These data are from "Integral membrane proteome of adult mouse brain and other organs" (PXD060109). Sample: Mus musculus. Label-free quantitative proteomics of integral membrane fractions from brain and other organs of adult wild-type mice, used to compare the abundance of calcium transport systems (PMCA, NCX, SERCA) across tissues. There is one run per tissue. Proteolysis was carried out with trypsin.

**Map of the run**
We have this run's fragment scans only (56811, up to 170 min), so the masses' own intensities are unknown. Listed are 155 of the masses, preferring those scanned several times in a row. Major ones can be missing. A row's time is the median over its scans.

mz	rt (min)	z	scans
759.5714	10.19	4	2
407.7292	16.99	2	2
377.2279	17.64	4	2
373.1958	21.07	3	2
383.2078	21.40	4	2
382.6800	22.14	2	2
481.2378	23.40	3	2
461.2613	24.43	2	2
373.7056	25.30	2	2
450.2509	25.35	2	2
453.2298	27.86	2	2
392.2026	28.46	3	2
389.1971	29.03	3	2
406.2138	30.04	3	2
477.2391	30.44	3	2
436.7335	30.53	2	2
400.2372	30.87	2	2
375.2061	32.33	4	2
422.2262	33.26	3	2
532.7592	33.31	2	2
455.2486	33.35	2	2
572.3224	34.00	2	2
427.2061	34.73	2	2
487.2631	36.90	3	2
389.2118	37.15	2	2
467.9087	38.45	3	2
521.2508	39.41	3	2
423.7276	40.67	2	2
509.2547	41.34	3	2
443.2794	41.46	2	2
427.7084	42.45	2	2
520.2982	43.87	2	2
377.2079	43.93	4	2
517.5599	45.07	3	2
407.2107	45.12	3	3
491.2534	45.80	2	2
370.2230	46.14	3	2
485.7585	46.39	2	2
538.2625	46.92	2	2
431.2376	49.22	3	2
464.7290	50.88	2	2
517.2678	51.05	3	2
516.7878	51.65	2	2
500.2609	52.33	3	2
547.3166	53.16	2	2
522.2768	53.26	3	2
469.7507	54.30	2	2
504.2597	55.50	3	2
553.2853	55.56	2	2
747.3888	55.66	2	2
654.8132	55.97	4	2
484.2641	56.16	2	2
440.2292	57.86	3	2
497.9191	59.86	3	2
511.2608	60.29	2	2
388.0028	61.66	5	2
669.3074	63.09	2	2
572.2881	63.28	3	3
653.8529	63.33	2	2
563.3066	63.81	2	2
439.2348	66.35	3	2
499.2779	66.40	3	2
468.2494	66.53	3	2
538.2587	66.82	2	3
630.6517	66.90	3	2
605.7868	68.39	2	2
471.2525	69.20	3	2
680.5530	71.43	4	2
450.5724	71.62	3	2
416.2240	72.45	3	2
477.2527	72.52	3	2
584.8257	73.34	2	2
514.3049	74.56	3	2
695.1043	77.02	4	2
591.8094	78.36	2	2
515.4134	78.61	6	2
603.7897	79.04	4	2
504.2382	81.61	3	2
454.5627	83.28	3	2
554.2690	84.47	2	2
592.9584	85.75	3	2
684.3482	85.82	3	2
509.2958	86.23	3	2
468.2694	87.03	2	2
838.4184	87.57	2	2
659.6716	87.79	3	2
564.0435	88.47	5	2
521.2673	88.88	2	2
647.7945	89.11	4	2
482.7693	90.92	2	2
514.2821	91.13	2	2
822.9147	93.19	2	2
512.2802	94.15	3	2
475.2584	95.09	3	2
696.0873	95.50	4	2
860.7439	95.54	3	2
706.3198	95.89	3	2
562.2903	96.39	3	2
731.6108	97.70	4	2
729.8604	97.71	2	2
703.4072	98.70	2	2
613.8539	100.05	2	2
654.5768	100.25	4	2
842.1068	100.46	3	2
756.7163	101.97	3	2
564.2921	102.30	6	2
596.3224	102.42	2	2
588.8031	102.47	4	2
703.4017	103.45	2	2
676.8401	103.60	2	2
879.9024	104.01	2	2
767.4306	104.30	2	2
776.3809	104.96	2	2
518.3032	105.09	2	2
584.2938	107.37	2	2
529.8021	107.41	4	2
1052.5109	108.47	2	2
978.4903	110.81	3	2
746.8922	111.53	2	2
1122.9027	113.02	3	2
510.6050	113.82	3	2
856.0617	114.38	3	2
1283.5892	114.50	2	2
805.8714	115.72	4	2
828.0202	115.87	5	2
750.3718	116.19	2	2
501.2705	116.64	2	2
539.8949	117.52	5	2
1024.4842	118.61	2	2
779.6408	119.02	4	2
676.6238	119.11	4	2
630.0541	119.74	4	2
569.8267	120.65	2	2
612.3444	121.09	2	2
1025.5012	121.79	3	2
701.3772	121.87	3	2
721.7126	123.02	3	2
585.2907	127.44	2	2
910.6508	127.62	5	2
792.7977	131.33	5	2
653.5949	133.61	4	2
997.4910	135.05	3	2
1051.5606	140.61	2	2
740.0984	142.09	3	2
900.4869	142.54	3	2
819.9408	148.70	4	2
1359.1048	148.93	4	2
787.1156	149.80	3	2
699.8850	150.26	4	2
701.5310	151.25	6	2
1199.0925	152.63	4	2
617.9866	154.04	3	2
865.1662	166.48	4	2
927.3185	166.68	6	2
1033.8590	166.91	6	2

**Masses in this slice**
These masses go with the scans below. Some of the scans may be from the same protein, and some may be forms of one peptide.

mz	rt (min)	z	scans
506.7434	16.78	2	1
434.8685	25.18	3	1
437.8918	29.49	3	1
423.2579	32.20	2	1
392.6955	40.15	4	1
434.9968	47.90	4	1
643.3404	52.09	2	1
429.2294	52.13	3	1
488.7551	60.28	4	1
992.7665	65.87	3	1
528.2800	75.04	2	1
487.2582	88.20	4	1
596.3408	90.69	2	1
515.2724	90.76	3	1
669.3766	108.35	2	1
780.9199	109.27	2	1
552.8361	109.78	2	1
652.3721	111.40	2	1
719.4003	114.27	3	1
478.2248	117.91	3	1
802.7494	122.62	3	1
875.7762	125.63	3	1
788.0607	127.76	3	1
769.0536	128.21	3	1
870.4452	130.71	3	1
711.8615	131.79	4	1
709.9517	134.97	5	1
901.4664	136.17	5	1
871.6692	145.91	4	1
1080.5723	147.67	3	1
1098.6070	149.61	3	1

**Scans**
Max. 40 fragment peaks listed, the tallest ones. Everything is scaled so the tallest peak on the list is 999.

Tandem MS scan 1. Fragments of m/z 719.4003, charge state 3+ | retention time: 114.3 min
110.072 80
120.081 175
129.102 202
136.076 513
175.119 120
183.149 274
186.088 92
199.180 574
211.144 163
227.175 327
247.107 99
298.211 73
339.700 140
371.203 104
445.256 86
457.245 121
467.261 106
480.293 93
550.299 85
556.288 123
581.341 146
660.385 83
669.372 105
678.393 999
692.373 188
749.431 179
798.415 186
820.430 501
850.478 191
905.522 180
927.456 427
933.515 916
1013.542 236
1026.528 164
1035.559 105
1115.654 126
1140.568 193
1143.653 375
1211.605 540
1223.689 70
What it could be:
1. [Gln->pyro-Glu]-QLVRPDQLPIYTAPPLHSK (near certain)
Source protein: MICOS complex subunit Mic27 (Apool, Q78IK4)
Matched peaks:
y3	371.203
y5	581.341
y6	678.393
y6++	339.700
y7	749.431
y8	850.478
y9	1013.542
y11	1223.689
b4	480.293
b6	692.373
b7	820.430
b8	933.515
b8++	467.261
b10	1143.653
y1-H2O	129.102
y6-H2O	660.385
a8	905.522
a10	1115.654
internal-LP-CO	183.149
internal-LP	211.144
internal-PPLH	445.256
H immonium	110.072
Y immonium	136.076
Looks chimeric with: IIANVEEIAFYR, charge 2, m/z 719.39; its peaks: y1 175.119, b2 227.175, b3 298.211, y4 556.288, y5 669.372, y6 798.415, y7 927.456, y8 1026.528, y9 1140.568, y10 1211.605

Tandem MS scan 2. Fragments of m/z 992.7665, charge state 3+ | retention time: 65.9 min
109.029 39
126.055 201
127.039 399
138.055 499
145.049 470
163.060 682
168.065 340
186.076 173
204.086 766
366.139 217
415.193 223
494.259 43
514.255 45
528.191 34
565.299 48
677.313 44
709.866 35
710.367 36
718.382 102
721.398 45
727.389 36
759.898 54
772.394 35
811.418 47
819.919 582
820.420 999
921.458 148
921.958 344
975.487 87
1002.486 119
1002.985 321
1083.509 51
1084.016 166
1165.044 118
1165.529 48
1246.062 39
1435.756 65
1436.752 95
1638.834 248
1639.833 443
What it could be: unassigned

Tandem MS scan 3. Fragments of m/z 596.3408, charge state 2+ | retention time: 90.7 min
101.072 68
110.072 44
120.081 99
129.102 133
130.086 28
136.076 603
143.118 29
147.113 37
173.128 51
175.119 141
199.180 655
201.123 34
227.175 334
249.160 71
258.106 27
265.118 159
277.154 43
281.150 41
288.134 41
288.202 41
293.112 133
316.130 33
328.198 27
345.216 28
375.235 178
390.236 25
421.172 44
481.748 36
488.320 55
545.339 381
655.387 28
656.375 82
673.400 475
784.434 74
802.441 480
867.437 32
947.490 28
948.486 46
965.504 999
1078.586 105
What it could be:
1. LLYEQGISLR (near certain)
Source protein: Equilibrative nucleobase transporter 1 (Slc43a3, A2AVZ9)
Matched peaks:
y1	175.119
y2	288.202
y3	375.235
y4	488.320
y5	545.339
y6	673.400
y7	802.441
y8	965.504
y9	1078.586
b2	227.175
b3	390.236
y6-H2O	655.387
y6-NH3	656.375
y6-H2O++	328.198
y7-H2O	784.434
y8-H2O	947.490
y8-NH3	948.486
a2	199.180
internal-IS-CO	173.128
internal-IS	201.123
internal-LY-CO	249.160
internal-EQ	258.106
internal-YE-CO	265.118
internal-LY	277.154
internal-YE	293.112
internal-YEQ	421.172
Q immonium	101.072
Y immonium	136.076

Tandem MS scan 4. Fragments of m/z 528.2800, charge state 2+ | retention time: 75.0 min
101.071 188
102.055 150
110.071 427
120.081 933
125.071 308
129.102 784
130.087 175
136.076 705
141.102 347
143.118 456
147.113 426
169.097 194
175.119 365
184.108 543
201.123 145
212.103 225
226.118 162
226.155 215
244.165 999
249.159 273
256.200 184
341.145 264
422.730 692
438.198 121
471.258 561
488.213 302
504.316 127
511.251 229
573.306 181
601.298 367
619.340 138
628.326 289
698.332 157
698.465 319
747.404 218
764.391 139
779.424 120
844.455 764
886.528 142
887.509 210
What it could be:
1. NPPQDFLPK (near certain)
Source protein: MICOS complex subunit Mic27 (Apool, Q78IK4)
Matched peaks:
y1	147.113
y2	244.165
y4	504.316
y5	619.340
y6	747.404
y7	844.455
y7++	422.730
y8++	471.258
b2	212.103
y1-H2O	129.102
y1-NH3	130.087
y2-H2O	226.155
a2	184.108
internal-PQ	226.118
internal-PQD	341.145
internal-PPQD	438.198
internal-PQDF	488.213
internal-PQDFL	601.298
Q immonium	101.071
F immonium	120.081

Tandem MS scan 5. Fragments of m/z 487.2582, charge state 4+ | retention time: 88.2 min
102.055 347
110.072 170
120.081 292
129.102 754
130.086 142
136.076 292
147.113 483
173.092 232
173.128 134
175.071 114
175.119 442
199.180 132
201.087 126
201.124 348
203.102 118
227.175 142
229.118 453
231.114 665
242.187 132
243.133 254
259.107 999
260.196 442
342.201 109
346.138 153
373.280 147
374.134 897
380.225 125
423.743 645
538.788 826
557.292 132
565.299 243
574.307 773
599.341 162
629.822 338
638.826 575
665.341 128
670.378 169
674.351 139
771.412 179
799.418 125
What it could be:
1. LKEDLAEATESLESVRR (near certain)
Source protein: Calcium uniporter regulatory subunit MCUb, mitochondrial (Mcub, Q810S1)
Matched peaks:
y1	175.119
y6++	380.225
y7++	423.743
y9++	538.788
y10++	574.307
y11++	638.826
y12++	674.351
b2	242.187
b5	599.341
b6	670.378
b7	799.418
y10-H2O++	565.299
y11-H2O++	629.822
y12-H2O++	665.341
E immonium	102.055

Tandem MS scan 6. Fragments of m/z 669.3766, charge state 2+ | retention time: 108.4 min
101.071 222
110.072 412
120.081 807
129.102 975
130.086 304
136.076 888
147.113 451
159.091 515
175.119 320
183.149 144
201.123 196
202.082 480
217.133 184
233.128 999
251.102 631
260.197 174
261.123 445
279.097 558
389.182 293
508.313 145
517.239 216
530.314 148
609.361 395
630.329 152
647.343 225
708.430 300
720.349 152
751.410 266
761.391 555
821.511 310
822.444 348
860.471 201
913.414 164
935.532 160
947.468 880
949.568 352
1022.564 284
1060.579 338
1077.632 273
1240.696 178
What it could be:
1. PYQQLVTTFIK (near certain)
Source protein: Prenylcysteine oxidase 1 (Pcyox1, Q9CQF9)
Matched peaks:
y1	147.113
y2	260.197
y4	508.313
y5	609.361
y6	708.430
y7	821.511
y8	949.568
y9	1077.632
y10	1240.696
b2	261.123
b3	389.182
b4	517.239
b5	630.329
y1-H2O	129.102
y1-NH3	130.086
y9-H2O++	530.314
a2	233.128
internal-VT	201.123
Q immonium	101.071
F immonium	120.081
Y immonium	136.076

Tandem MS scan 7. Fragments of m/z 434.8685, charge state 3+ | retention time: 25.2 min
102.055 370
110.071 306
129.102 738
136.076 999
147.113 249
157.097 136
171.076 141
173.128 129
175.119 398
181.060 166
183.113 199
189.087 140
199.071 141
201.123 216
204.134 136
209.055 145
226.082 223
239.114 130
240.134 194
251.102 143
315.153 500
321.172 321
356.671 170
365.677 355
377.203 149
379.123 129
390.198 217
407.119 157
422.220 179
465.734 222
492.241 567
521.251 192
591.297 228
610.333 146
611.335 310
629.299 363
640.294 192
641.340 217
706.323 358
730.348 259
What it could be:
1. ENESLTHSTER (near certain)
Source protein: Palladin (Palld, Q9ET54)
Matched peaks:
y1	175.119
y4	492.241
y5	629.299
y5++	315.153
y6	730.348
y6++	365.677
y7++	422.220
y8++	465.734
y6-H2O++	356.671
y9-H2O++	521.251
b2-H2O	226.082
a1	102.055
H immonium	110.071

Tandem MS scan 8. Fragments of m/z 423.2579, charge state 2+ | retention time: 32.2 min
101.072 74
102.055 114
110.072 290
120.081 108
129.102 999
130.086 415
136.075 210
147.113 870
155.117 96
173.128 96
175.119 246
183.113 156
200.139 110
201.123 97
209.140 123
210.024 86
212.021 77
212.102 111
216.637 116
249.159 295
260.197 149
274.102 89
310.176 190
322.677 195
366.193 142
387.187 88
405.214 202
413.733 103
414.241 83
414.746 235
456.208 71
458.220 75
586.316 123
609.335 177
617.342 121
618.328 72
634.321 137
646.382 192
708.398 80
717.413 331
What it could be:
1. KASDALLK (near certain)
Source protein: B-cell receptor-associated protein 29 (Bcap29, Q61334)
Matched peaks:
y1	147.113
y2	260.197
y6	646.382
y7	717.413
b2	200.139
b6	586.316
y1-H2O	129.102
y1-NH3	130.086
b2-NH3	183.113
b5-NH3	456.208
precursor-NH3++	414.746
internal-ASD	274.102
internal-SDAL	387.187

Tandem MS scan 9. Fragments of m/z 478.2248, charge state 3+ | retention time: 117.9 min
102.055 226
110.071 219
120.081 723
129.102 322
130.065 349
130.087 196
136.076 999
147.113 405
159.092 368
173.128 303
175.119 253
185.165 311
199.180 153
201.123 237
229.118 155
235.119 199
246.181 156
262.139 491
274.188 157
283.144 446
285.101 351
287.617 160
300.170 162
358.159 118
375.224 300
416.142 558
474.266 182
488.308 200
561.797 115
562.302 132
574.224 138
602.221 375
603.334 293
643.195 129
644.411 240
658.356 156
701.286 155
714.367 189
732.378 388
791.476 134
What it could be:
1. M[Oxidation]HMWVEDLLDK (near certain)
Source protein: Prenylcysteine oxidase 1 (Pcyox1, Q9CQF9)
Matched peaks:
y1	147.113
y2	262.139
y3	375.224
y4	488.308
y5	603.334
y6	732.378
b2	285.101
b3	416.142
b4	602.221
b5	701.286
y1-H2O	129.102
y1-NH3	130.087
y6-H2O	714.367
a4	574.224
internal-VE-CO	201.123
internal-VE	229.118
internal-EDL	358.159
E immonium	102.055
H immonium	110.071
W immonium	159.092

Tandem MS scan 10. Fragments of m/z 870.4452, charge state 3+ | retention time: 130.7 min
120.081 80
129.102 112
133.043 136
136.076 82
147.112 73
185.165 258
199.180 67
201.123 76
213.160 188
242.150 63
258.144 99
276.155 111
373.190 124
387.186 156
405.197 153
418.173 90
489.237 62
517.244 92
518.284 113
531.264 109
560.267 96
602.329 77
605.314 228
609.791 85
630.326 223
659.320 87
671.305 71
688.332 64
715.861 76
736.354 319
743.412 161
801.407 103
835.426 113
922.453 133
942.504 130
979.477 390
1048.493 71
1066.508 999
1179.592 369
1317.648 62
What it could be:
1. IVC[Carbamidomethyl]SGLLQASSSNLISGSVMSIEEK (near certain)
Source protein: Prenylcysteine oxidase 1 (Pcyox1, Q9CQF9)
Matched peaks:
y1	147.112
y2	276.155
y3	405.197
y4	518.284
y5	605.314
y6	736.354
y7	835.426
y8	922.453
y9	979.477
y10	1066.508
y11	1179.592
b2	213.160
b3	373.190
b5	517.244
b6	630.326
b7	743.412
b9	942.504
b13	1317.648
y1-H2O	129.102
y2-H2O	258.144
y3-H2O	387.186
y10-H2O	1048.493
a2	185.165
a6	602.329
internal-IS	201.123
internal-LQ	242.150
internal-C[Carbamidomethyl]SGL	418.173
C(cam) immonium	133.043

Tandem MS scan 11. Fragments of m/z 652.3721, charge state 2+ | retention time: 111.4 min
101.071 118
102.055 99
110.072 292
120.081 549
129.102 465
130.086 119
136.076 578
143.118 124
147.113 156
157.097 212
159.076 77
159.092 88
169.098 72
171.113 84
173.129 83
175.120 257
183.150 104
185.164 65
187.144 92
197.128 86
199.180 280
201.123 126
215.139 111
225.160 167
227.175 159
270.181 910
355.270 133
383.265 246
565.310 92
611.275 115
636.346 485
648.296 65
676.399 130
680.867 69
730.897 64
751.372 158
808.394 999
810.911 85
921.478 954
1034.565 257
What it could be:
1. GVLILGDAYNLR (near certain)
Source protein: Squalene monooxygenase (Sqle, P52019)
Matched peaks:
y1	175.120
y4	565.310
y5	636.346
y6	751.372
y7	808.394
y8	921.478
y9	1034.565
b2	157.097
b3	270.181
b4	383.265
a2	129.102
a4	355.270
internal-LG-CO	143.118
internal-LG	171.113
internal-LI-CO	199.180
internal-LI	227.175
Y immonium	136.076

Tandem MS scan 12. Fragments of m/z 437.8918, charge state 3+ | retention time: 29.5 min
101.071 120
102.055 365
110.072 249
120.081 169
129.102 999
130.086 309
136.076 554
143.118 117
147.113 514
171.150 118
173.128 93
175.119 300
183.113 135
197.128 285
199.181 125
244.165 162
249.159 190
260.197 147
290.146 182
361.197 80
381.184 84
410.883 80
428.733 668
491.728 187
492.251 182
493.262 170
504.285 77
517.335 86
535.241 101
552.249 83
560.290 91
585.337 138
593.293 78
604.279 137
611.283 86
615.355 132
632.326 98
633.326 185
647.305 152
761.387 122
What it could be:
1. KFM[Oxidation]EENEKLK (very likely)
Source protein: B-cell receptor-associated protein 29 (Bcap29, Q61334)
Matched peaks:
y1	147.113
y2	260.197
y4	517.335
b4	552.249
y1-H2O	129.102
y1-NH3	130.086
E immonium	102.055
F immonium	120.081

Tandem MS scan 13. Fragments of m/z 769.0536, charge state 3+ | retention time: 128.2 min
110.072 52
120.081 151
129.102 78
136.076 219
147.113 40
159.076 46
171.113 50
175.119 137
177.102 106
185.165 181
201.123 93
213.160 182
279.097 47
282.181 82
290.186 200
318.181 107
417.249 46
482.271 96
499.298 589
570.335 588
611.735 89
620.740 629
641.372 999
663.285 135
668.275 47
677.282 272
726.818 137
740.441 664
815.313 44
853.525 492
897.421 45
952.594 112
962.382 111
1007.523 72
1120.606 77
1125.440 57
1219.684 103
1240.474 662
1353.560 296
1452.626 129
What it could be:
1. TGSETHSDFYDIVLVAAPLNR (near certain)
Source protein: Prenylcysteine oxidase 1 (Pcyox1, Q9CQF9)
Matched peaks:
y1	175.119
y4	499.298
y5	570.335
y6	641.372
y7	740.441
y8	853.525
y9	952.594
b2	159.076
b8	815.313
b9	962.382
b10	1125.440
b11	1240.474
b11++	620.740
b12	1353.560
b12++	677.282
b13	1452.626
b13++	726.818
y4-NH3	482.271
b11-H2O++	611.735
b12-H2O++	668.275
internal-VA	171.113
internal-IV-CO	185.165
internal-IV	213.160
internal-YD	279.097
internal-APL	282.181
H immonium	110.072
F immonium	120.081
Y immonium	136.076

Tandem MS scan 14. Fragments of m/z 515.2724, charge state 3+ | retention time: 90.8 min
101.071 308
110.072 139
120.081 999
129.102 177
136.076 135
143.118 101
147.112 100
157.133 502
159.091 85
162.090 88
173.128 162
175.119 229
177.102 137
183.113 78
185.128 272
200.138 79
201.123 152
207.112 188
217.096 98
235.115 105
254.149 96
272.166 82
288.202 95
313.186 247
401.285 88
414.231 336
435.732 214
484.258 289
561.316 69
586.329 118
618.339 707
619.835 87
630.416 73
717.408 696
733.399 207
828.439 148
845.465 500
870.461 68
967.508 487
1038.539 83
What it could be:
1. FSASLAPHFNSLPR (near certain)
Source protein: Thioredoxin domain-containing protein 15 (Txndc15, Q6P6J9)
Matched peaks:
y1	175.119
y5	586.329
y6	733.399
y7	870.461
y7++	435.732
y8	967.508
y8++	484.258
y9	1038.539
y11++	619.835
b2-H2O	217.096
a2	207.112
H immonium	110.072
F immonium	120.081

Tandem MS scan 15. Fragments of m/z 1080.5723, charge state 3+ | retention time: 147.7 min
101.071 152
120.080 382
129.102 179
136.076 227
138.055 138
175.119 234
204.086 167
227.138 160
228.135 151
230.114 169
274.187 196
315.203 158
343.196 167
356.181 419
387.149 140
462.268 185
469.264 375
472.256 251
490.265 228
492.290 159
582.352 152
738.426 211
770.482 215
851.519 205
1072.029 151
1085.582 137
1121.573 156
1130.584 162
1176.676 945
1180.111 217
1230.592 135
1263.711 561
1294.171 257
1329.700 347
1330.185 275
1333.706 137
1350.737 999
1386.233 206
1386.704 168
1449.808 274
What it could be:
1. TAGLFPSLAQVTFQEEAVSSPEVIFVAVFR (very likely)
Source protein: Metalloreductase STEAP3 (Steap3, Q8CI59)
Matched peaks:
y1	175.119
y4	492.290
y6	738.426
y7	851.519
y10	1176.676
y11	1263.711
y12	1350.737
y13	1449.808
b3	230.114
b4	343.196
b5	490.265
b11	1085.582
b13	1333.706
b5-H2O	472.256
a4	315.203
a5	462.268
internal-QV	228.135
internal-QEE	387.149
Q immonium	101.071
F immonium	120.080

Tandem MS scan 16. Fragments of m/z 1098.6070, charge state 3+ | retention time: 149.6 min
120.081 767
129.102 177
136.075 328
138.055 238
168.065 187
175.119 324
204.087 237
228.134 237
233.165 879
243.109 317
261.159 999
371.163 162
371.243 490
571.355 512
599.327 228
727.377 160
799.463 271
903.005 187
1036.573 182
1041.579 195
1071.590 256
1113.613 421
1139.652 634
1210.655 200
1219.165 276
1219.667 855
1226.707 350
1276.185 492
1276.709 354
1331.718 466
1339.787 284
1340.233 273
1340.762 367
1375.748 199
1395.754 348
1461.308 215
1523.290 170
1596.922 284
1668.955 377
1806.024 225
What it could be:
1. FLLNQQIC[Carbamidomethyl]PVLYHAGTVLLNSLLDTVPVR (very likely)
Source protein: Phospholipid transfer protein (Pltp, P55065)
Matched peaks:
y1	175.119
y3	371.243
y5	571.355
y7	799.463
y10	1113.613
y11	1226.707
y12	1339.787
y15	1596.922
y17++	903.005
y22++	1219.165
b2	261.159
y22-NH3++	1210.655
b5-NH3	599.327
b6-NH3	727.377
a2	233.165
internal-LN	228.134
internal-NQ	243.109
F immonium	120.081
Y immonium	136.075

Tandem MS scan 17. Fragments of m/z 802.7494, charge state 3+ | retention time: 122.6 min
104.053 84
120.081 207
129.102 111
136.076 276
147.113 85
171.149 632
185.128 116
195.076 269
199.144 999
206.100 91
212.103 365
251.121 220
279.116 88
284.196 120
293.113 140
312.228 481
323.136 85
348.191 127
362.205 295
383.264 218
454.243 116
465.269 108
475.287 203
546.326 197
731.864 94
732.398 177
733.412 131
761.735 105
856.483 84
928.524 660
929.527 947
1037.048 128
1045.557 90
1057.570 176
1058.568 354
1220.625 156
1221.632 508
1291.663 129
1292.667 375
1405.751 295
What it could be: none found

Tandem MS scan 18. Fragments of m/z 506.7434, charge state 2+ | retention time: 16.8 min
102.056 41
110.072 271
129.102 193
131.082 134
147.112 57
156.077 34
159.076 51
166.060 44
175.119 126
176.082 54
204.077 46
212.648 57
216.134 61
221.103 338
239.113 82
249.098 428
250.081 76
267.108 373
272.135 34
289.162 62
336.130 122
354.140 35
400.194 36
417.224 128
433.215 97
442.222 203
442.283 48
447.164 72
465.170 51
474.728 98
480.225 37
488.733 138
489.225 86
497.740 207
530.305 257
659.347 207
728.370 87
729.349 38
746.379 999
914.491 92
What it could be:
1. EHSELQNR (near certain)
Source protein: B-cell receptor-associated protein 29 (Bcap29, Q61334)
Matched peaks:
y1	175.119
y2	289.162
y3	417.224
y4	530.305
y5	659.347
y6	746.379
y7++	442.222
b2	267.108
b3	354.140
y2-NH3	272.135
y3-NH3	400.194
y6-H2O	728.370
y6-NH3	729.349
y7-H2O++	433.215
b2-H2O	249.098
b3-H2O	336.130
b4-H2O	465.170
a1	102.056
a2	239.113
precursor-H2O++	497.740
H immonium	110.072

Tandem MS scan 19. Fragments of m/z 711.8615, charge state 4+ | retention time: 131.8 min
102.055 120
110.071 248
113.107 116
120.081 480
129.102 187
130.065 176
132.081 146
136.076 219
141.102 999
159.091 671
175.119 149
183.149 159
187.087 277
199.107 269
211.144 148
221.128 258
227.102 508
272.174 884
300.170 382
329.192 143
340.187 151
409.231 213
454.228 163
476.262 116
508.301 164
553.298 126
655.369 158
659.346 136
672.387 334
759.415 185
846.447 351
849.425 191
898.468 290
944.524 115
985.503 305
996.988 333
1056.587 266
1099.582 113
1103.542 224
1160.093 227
What it could be:
1. IWPEINVPRPDALDNESWGFVHPR (near certain)
Source protein: Reticulophagy regulator 3 (Retreg3, Q9CQV4)
Matched peaks:
y1	175.119
y2	272.174
y3	409.231
y4	508.301
y5	655.369
y7	898.468
y8	985.503
y17++	996.988
y19++	1103.542
y20++	1160.093
b2	300.170
b11++	659.346
internal-PE-CO	199.107
internal-PE	227.102
internal-PEI	340.187
internal-PEIN	454.228
internal-PEINV	553.298
E immonium	102.055
H immonium	110.071
F immonium	120.081
W immonium	159.091

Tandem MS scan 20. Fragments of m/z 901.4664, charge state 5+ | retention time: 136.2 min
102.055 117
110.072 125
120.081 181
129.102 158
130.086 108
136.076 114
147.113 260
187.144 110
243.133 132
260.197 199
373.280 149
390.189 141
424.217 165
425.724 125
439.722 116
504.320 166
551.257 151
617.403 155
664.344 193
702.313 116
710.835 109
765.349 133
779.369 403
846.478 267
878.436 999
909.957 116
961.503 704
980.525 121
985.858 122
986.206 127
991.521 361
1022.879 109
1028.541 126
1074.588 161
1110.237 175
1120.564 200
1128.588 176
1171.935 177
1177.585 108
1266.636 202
What it could be: none found

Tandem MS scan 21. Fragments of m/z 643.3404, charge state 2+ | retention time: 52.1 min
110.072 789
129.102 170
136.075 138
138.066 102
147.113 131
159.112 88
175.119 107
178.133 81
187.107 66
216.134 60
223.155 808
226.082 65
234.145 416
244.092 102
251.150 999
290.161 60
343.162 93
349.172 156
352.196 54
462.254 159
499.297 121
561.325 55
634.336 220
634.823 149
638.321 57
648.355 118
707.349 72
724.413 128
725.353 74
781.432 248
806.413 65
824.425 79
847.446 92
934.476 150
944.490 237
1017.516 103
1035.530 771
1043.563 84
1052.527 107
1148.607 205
What it could be:
1. HLTSAQSVLDSK (near certain)
Source protein: 3-beta-hydroxysteroid-Delta(8),Delta(7)-isomerase (Ebp, P70245)
Matched peaks:
y1	147.113
y2	234.145
y3	349.172
y4	462.254
y5	561.325
y6	648.355
y8	847.446
y9	934.476
y10	1035.530
y11	1148.607
b2	251.150
b3	352.196
b6	638.321
b7	725.353
b8	824.425
b10	1052.527
y1-H2O	129.102
y2-H2O	216.134
y10-H2O	1017.516
b7-H2O	707.349
b8-H2O	806.413
a2	223.155
precursor-H2O++	634.336
precursor-NH3++	634.823
internal-SV-CO	159.112
internal-SV	187.107
H immonium	110.072

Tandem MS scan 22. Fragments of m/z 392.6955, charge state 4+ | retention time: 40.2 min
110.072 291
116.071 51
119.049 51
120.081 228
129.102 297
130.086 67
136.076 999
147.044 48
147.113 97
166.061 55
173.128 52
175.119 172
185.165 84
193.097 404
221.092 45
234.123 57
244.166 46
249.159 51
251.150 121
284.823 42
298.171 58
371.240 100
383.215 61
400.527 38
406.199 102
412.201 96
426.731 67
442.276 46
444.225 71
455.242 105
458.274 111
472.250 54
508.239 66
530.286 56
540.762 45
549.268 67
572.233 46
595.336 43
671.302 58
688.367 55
What it could be:
1. GYLHTNEGTHSPVR (near certain)
Source protein: Solute carrier family 25 member 35 (Slc25a35, Q5SWT3)
Matched peaks:
y1	175.119
y3	371.240
y4	458.274
y5	595.336
y5++	298.171
y10++	549.268
y11+++	412.201
b2	221.092
y10-NH3++	540.762
a2	193.097
internal-LH	251.150
H immonium	110.072
Y immonium	136.076

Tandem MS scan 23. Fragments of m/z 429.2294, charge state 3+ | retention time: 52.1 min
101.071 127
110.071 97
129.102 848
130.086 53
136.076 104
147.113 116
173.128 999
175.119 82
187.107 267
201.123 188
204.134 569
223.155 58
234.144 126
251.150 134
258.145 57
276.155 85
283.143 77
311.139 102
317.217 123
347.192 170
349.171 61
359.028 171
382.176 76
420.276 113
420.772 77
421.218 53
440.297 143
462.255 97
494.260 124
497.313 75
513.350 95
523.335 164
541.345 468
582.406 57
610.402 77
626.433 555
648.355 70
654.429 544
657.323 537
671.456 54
Same neutral mass as scan 21, at another charge and at about the same time. Shared peaks include scan 21's b2, y1, y2, y3, y4 and y6.
What it could be:
1. HLTSAQSVLDSK (very likely)
Source protein: 3-beta-hydroxysteroid-Delta(8),Delta(7)-isomerase (Ebp, P70245)
Matched peaks:
y1	147.113
y2	234.144
y3	349.171
y4	462.255
y6	648.355
b2	251.150
y1-H2O	129.102
y1-NH3	130.086
b4-H2O	421.218
a2	223.155
Q immonium	101.071
H immonium	110.071

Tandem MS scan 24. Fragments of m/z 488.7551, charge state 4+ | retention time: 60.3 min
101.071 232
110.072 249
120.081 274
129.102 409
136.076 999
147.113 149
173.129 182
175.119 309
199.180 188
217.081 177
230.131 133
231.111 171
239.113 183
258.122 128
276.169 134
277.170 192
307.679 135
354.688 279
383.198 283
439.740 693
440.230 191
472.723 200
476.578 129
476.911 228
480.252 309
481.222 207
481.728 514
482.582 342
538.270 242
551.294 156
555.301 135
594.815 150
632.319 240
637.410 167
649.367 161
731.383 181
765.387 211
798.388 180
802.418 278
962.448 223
What it could be:
1. THLQAQAASEIAVGHQYK (very likely)
Source protein: Solute carrier family 25 member 35 (Slc25a35, Q5SWT3)
Matched peaks:
y1	147.113
y5	632.319
y6	731.383
y7	802.418
b2	239.113
b4	480.252
b5	551.294
y1-H2O	129.102
Q immonium	101.071
H immonium	110.072
Y immonium	136.076

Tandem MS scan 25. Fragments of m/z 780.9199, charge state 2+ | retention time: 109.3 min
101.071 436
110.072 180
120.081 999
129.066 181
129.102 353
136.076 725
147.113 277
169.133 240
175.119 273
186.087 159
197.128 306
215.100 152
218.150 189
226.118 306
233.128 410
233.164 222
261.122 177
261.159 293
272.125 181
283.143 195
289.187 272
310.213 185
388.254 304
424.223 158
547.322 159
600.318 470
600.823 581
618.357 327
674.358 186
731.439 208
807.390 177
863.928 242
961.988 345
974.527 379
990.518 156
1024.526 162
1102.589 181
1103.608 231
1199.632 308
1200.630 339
What it could be:
1. AGQNSFNLELVVAAK (likely)
Source protein: Palladin (Palld, Q9ET54), if the peptide is right
Matched peaks:
y1	147.113
y2	218.150
y3	289.187
y4	388.254
b2	129.066
y1-H2O	129.102
a2	101.071
F immonium	120.081

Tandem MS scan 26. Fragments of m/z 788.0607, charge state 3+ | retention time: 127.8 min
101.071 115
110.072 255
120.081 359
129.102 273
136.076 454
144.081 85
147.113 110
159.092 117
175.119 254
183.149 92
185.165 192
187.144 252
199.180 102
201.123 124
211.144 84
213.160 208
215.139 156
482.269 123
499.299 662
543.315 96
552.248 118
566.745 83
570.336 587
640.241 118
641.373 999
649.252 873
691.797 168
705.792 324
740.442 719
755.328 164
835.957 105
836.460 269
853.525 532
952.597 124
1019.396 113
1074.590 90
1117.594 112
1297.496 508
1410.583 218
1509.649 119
What it could be:
1. TGSETH[Carbamidomethyl]SDFYDIVLVAAPLNR (long shot)
2. TGSETHSD[Carbamidomethyl]FYDIVLVAAPLNR (long shot)
3. TGSE[Carbamidomethyl]THSDFYDIVLVAAPLNR (long shot)
Source protein: Prenylcysteine oxidase 1 (Pcyox1, Q9CQF9), if the peptide is right
Matched peaks for the first candidate:
y1	175.119
y4	499.299
y5	570.336
y6	641.373
y7	740.442
y8	853.525
y9	952.597
b11	1297.496
b11++	649.252
b12	1410.583
b12++	705.792
b13	1509.649
b13++	755.328
y4-NH3	482.269
b11-H2O++	640.241
internal-PL-CO	183.149
internal-IV-CO	185.165
internal-PL	211.144
internal-IV	213.160
H immonium	110.072
F immonium	120.081
Y immonium	136.076

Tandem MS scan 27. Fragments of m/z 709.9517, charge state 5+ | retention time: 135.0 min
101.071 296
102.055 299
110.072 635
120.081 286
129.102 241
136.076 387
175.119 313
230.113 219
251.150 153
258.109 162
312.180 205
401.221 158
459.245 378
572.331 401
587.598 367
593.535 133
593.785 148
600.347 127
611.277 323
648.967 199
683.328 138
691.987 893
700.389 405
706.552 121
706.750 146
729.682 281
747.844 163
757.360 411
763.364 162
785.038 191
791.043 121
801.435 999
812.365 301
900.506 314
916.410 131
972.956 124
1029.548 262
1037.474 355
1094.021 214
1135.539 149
What it could be:
1. HLNRPTLDDSSEEEHAIEITTQEVTQLFHR (near certain)
Source protein: Syntaxin-16 (Stx16, Q8BVI5)
Matched peaks:
y1	175.119
y2	312.180
y3	459.245
y4	572.331
y5	700.389
y6	801.435
y6++	401.221
y7	900.506
y8	1029.548
b2	251.150
b12++	683.328
b13++	747.844
b14++	812.365
b15+++	587.598
b16++	916.410
b16+++	611.277
b17++	972.956
b17+++	648.967
b18++	1037.474
b18+++	691.987
b19++	1094.021
b19+++	729.682
b20+++	763.364
b20-H2O++	1135.539
precursor-NH3^5	706.552
internal-TQ	230.113
internal-QE	258.109
Q immonium	101.071
E immonium	102.055
H immonium	110.072
F immonium	120.081
precursor-NH3^5 isotope	706.750

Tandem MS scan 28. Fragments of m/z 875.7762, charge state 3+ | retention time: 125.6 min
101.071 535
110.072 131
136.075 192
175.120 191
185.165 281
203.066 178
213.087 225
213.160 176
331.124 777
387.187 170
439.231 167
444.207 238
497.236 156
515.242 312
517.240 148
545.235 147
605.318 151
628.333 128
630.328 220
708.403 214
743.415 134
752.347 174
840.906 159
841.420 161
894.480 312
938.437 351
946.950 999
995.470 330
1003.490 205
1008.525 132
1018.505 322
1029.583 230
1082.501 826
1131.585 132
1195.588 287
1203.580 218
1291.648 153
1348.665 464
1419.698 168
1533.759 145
Compared with scan 10, the neutral mass is about 15.99 Da heavier. Recurring here: that scan's b2, b5, b6, b7 and y5. Shifted by that mass: that scan's y6 to 752.347, y8 to 938.437, y9 to 995.470, y10 to 1082.501, y11 to 1195.588.
What it could be:
1. IVC[Carbamidomethyl]SGLLQASSSNLISGSVM[Oxidation]SIEEK (very likely)
Source protein: Prenylcysteine oxidase 1 (Pcyox1, Q9CQF9)
Matched peaks:
y5	605.318
y6	752.347
y8	938.437
y9	995.470
y10	1082.501
y11	1195.588
b2	213.160
b5	517.240
b6	630.328
b7	743.415
y3-H2O	387.187
y10-CH4SO	1018.505
y11-CH4SO	1131.585
y12-NH3	1291.648
a2	185.165
Q immonium	101.071

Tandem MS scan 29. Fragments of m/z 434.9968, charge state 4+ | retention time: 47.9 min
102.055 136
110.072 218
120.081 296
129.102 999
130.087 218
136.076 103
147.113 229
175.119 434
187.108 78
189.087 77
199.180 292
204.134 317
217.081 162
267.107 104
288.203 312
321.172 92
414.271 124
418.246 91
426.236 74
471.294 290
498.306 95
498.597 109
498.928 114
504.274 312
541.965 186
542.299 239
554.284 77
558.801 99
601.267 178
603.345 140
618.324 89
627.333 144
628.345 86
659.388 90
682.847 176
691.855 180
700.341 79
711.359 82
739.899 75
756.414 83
What it could be:
1. LLKEHSELQNRLEK (near certain)
Source protein: B-cell receptor-associated protein 29 (Bcap29, Q61334)
Matched peaks:
y1	147.113
y5	659.388
y9++	558.801
y10++	627.333
y11++	691.855
y12+++	504.274
y13+++	541.965
y1-H2O	129.102
y1-NH3	130.087
y10-H2O++	618.324
y11-H2O++	682.847
a2	199.180
E immonium	102.055
H immonium	110.072
y13+++ isotope	542.299

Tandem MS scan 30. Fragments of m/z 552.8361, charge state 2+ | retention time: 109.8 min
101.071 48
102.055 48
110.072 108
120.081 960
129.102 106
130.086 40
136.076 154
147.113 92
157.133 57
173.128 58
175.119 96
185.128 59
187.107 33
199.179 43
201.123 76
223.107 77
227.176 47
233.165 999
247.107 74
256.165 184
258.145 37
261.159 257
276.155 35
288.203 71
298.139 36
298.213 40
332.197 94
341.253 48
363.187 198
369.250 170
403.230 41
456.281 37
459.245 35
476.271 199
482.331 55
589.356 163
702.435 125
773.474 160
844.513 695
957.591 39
What it could be:
1. FIAAIILSEK (near certain)
Source protein: Plasmalemma vesicle-associated protein (Plvap, Q91VC4)
Matched peaks:
y1	147.113
y2	276.155
y3	363.187
y4	476.271
y5	589.356
y6	702.435
y7	773.474
y8	844.513
y9	957.591
b2	261.159
b3	332.197
b4	403.230
y1-H2O	129.102
y1-NH3	130.086
y2-H2O	258.145
y4-NH3	459.245
a2	233.165
internal-IA-CO	157.133
internal-LS-CO	173.128
internal-IA	185.128
internal-II-CO	199.179
internal-LS	201.123
internal-II	227.176
internal-IAA	256.165
internal-AII	298.213
internal-IAAI	369.250
E immonium	102.055
F immonium	120.081

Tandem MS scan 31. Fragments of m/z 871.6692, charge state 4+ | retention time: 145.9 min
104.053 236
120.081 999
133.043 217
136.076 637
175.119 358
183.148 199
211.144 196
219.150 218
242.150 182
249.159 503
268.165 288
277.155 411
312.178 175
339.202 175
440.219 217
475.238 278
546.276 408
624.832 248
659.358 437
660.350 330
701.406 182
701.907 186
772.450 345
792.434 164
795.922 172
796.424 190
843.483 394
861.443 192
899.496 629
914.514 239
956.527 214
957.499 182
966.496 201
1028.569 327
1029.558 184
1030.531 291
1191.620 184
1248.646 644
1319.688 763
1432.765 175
What it could be:
1. LYYLNGIEFAASC[Carbamidomethyl]MEMSAIAGYNAALLAYHR (near certain)
Source protein: Prenylcysteine oxidase 1 (Pcyox1, Q9CQF9)
Matched peaks:
y1	175.119
y2	312.178
y3	475.238
y4	546.276
y5	659.358
y6	772.450
y7	843.483
y8	914.514
y9	1028.569
y10	1191.620
y11	1248.646
y11++	624.832
y12	1319.688
y12++	660.350
y13	1432.765
y15++	795.922
y16++	861.443
b2	277.155
b3	440.219
b8	966.496
a2	249.159
internal-IAG	242.150
M immonium	104.053
F immonium	120.081
C(cam) immonium	133.043
Y immonium	136.076
y15++ isotope	796.424

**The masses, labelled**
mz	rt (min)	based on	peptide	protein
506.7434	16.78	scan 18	EHSELQNR	Bcap29
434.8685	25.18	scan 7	ENESLTHSTER	Palld
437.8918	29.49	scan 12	KFM[Oxidation]EENEKLK	Bcap29
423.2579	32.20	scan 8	KASDALLK	Bcap29
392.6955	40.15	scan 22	GYLHTNEGTHSPVR	Slc25a35
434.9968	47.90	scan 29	LLKEHSELQNRLEK	Bcap29
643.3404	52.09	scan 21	HLTSAQSVLDSK	Ebp
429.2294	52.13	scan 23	HLTSAQSVLDSK	Ebp
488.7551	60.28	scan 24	THLQAQAASEIAVGHQYK	Slc25a35
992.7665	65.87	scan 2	unlabelled	-
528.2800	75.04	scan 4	NPPQDFLPK	Apool
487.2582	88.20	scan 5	LKEDLAEATESLESVRR	Mcub
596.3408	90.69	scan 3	LLYEQGISLR	Slc43a3
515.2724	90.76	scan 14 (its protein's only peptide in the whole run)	FSASLAPHFNSLPR	Txndc15 (rests on one peptide)
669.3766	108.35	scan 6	PYQQLVTTFIK	Pcyox1
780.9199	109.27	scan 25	AGQNSFNLELVVAAK (uncertain)	Palld, if the peptide is right
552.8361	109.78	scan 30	FIAAIILSEK	Plvap
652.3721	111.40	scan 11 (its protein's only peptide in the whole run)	GVLILGDAYNLR	Sqle (rests on one peptide)
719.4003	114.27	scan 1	[Gln->pyro-Glu]-QLVRPDQLPIYTAPPLHSK	Apool
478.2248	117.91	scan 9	M[Oxidation]HMWVEDLLDK	Pcyox1
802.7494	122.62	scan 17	unlabelled	-
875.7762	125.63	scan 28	IVC[Carbamidomethyl]SGLLQASSSNLISGSVM[Oxidation]SIEEK	Pcyox1
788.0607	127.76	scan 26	TGSETH[Carbamidomethyl]SDFYDIVLVAAPLNR (only a guess)	Pcyox1, if the peptide is right
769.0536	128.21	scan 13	TGSETHSDFYDIVLVAAPLNR	Pcyox1
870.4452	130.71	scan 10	IVC[Carbamidomethyl]SGLLQASSSNLISGSVMSIEEK	Pcyox1
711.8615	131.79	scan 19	IWPEINVPRPDALDNESWGFVHPR	Retreg3
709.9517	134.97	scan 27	HLNRPTLDDSSEEEHAIEITTQEVTQLFHR	Stx16
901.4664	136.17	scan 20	unlabelled	-
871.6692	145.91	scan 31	LYYLNGIEFAASC[Carbamidomethyl]MEMSAIAGYNAALLAYHR	Pcyox1
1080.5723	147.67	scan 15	TAGLFPSLAQVTFQEEAVSSPEVIFVAVFR	Steap3
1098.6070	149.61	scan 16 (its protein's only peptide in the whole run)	FLLNQQIC[Carbamidomethyl]PVLYHAGTVLLNSLLDTVPVR	Pltp (rests on one peptide)

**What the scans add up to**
- Scans 1 and 4: 2 peptides of MICOS complex subunit Mic27 (Apool, Q78IK4). These scans cover residues 34-52 and 106-114 of its 265 residues.
- Scans 6, 9, 10, 13, 28 and 31: 5 peptides of Prenylcysteine oxidase 1 (Pcyox1, Q9CQF9). These scans cover residues 152-162, 256-280, 299-319, 339-349 and 454-484 of its 505 residues. Scan 26 may belong here too.
- Scans 8, 12, 18 and 29: 4 peptides of B-cell receptor-associated protein 29 (Bcap29, Q61334). These scans cover residues 150-159, 192-199 and 221-234 of its 240 residues.
- Scans 22 and 24: 2 peptides of Solute carrier family 25 member 35 (Slc25a35, Q5SWT3). These scans cover residues 91-104 and 128-145 of its 300 residues.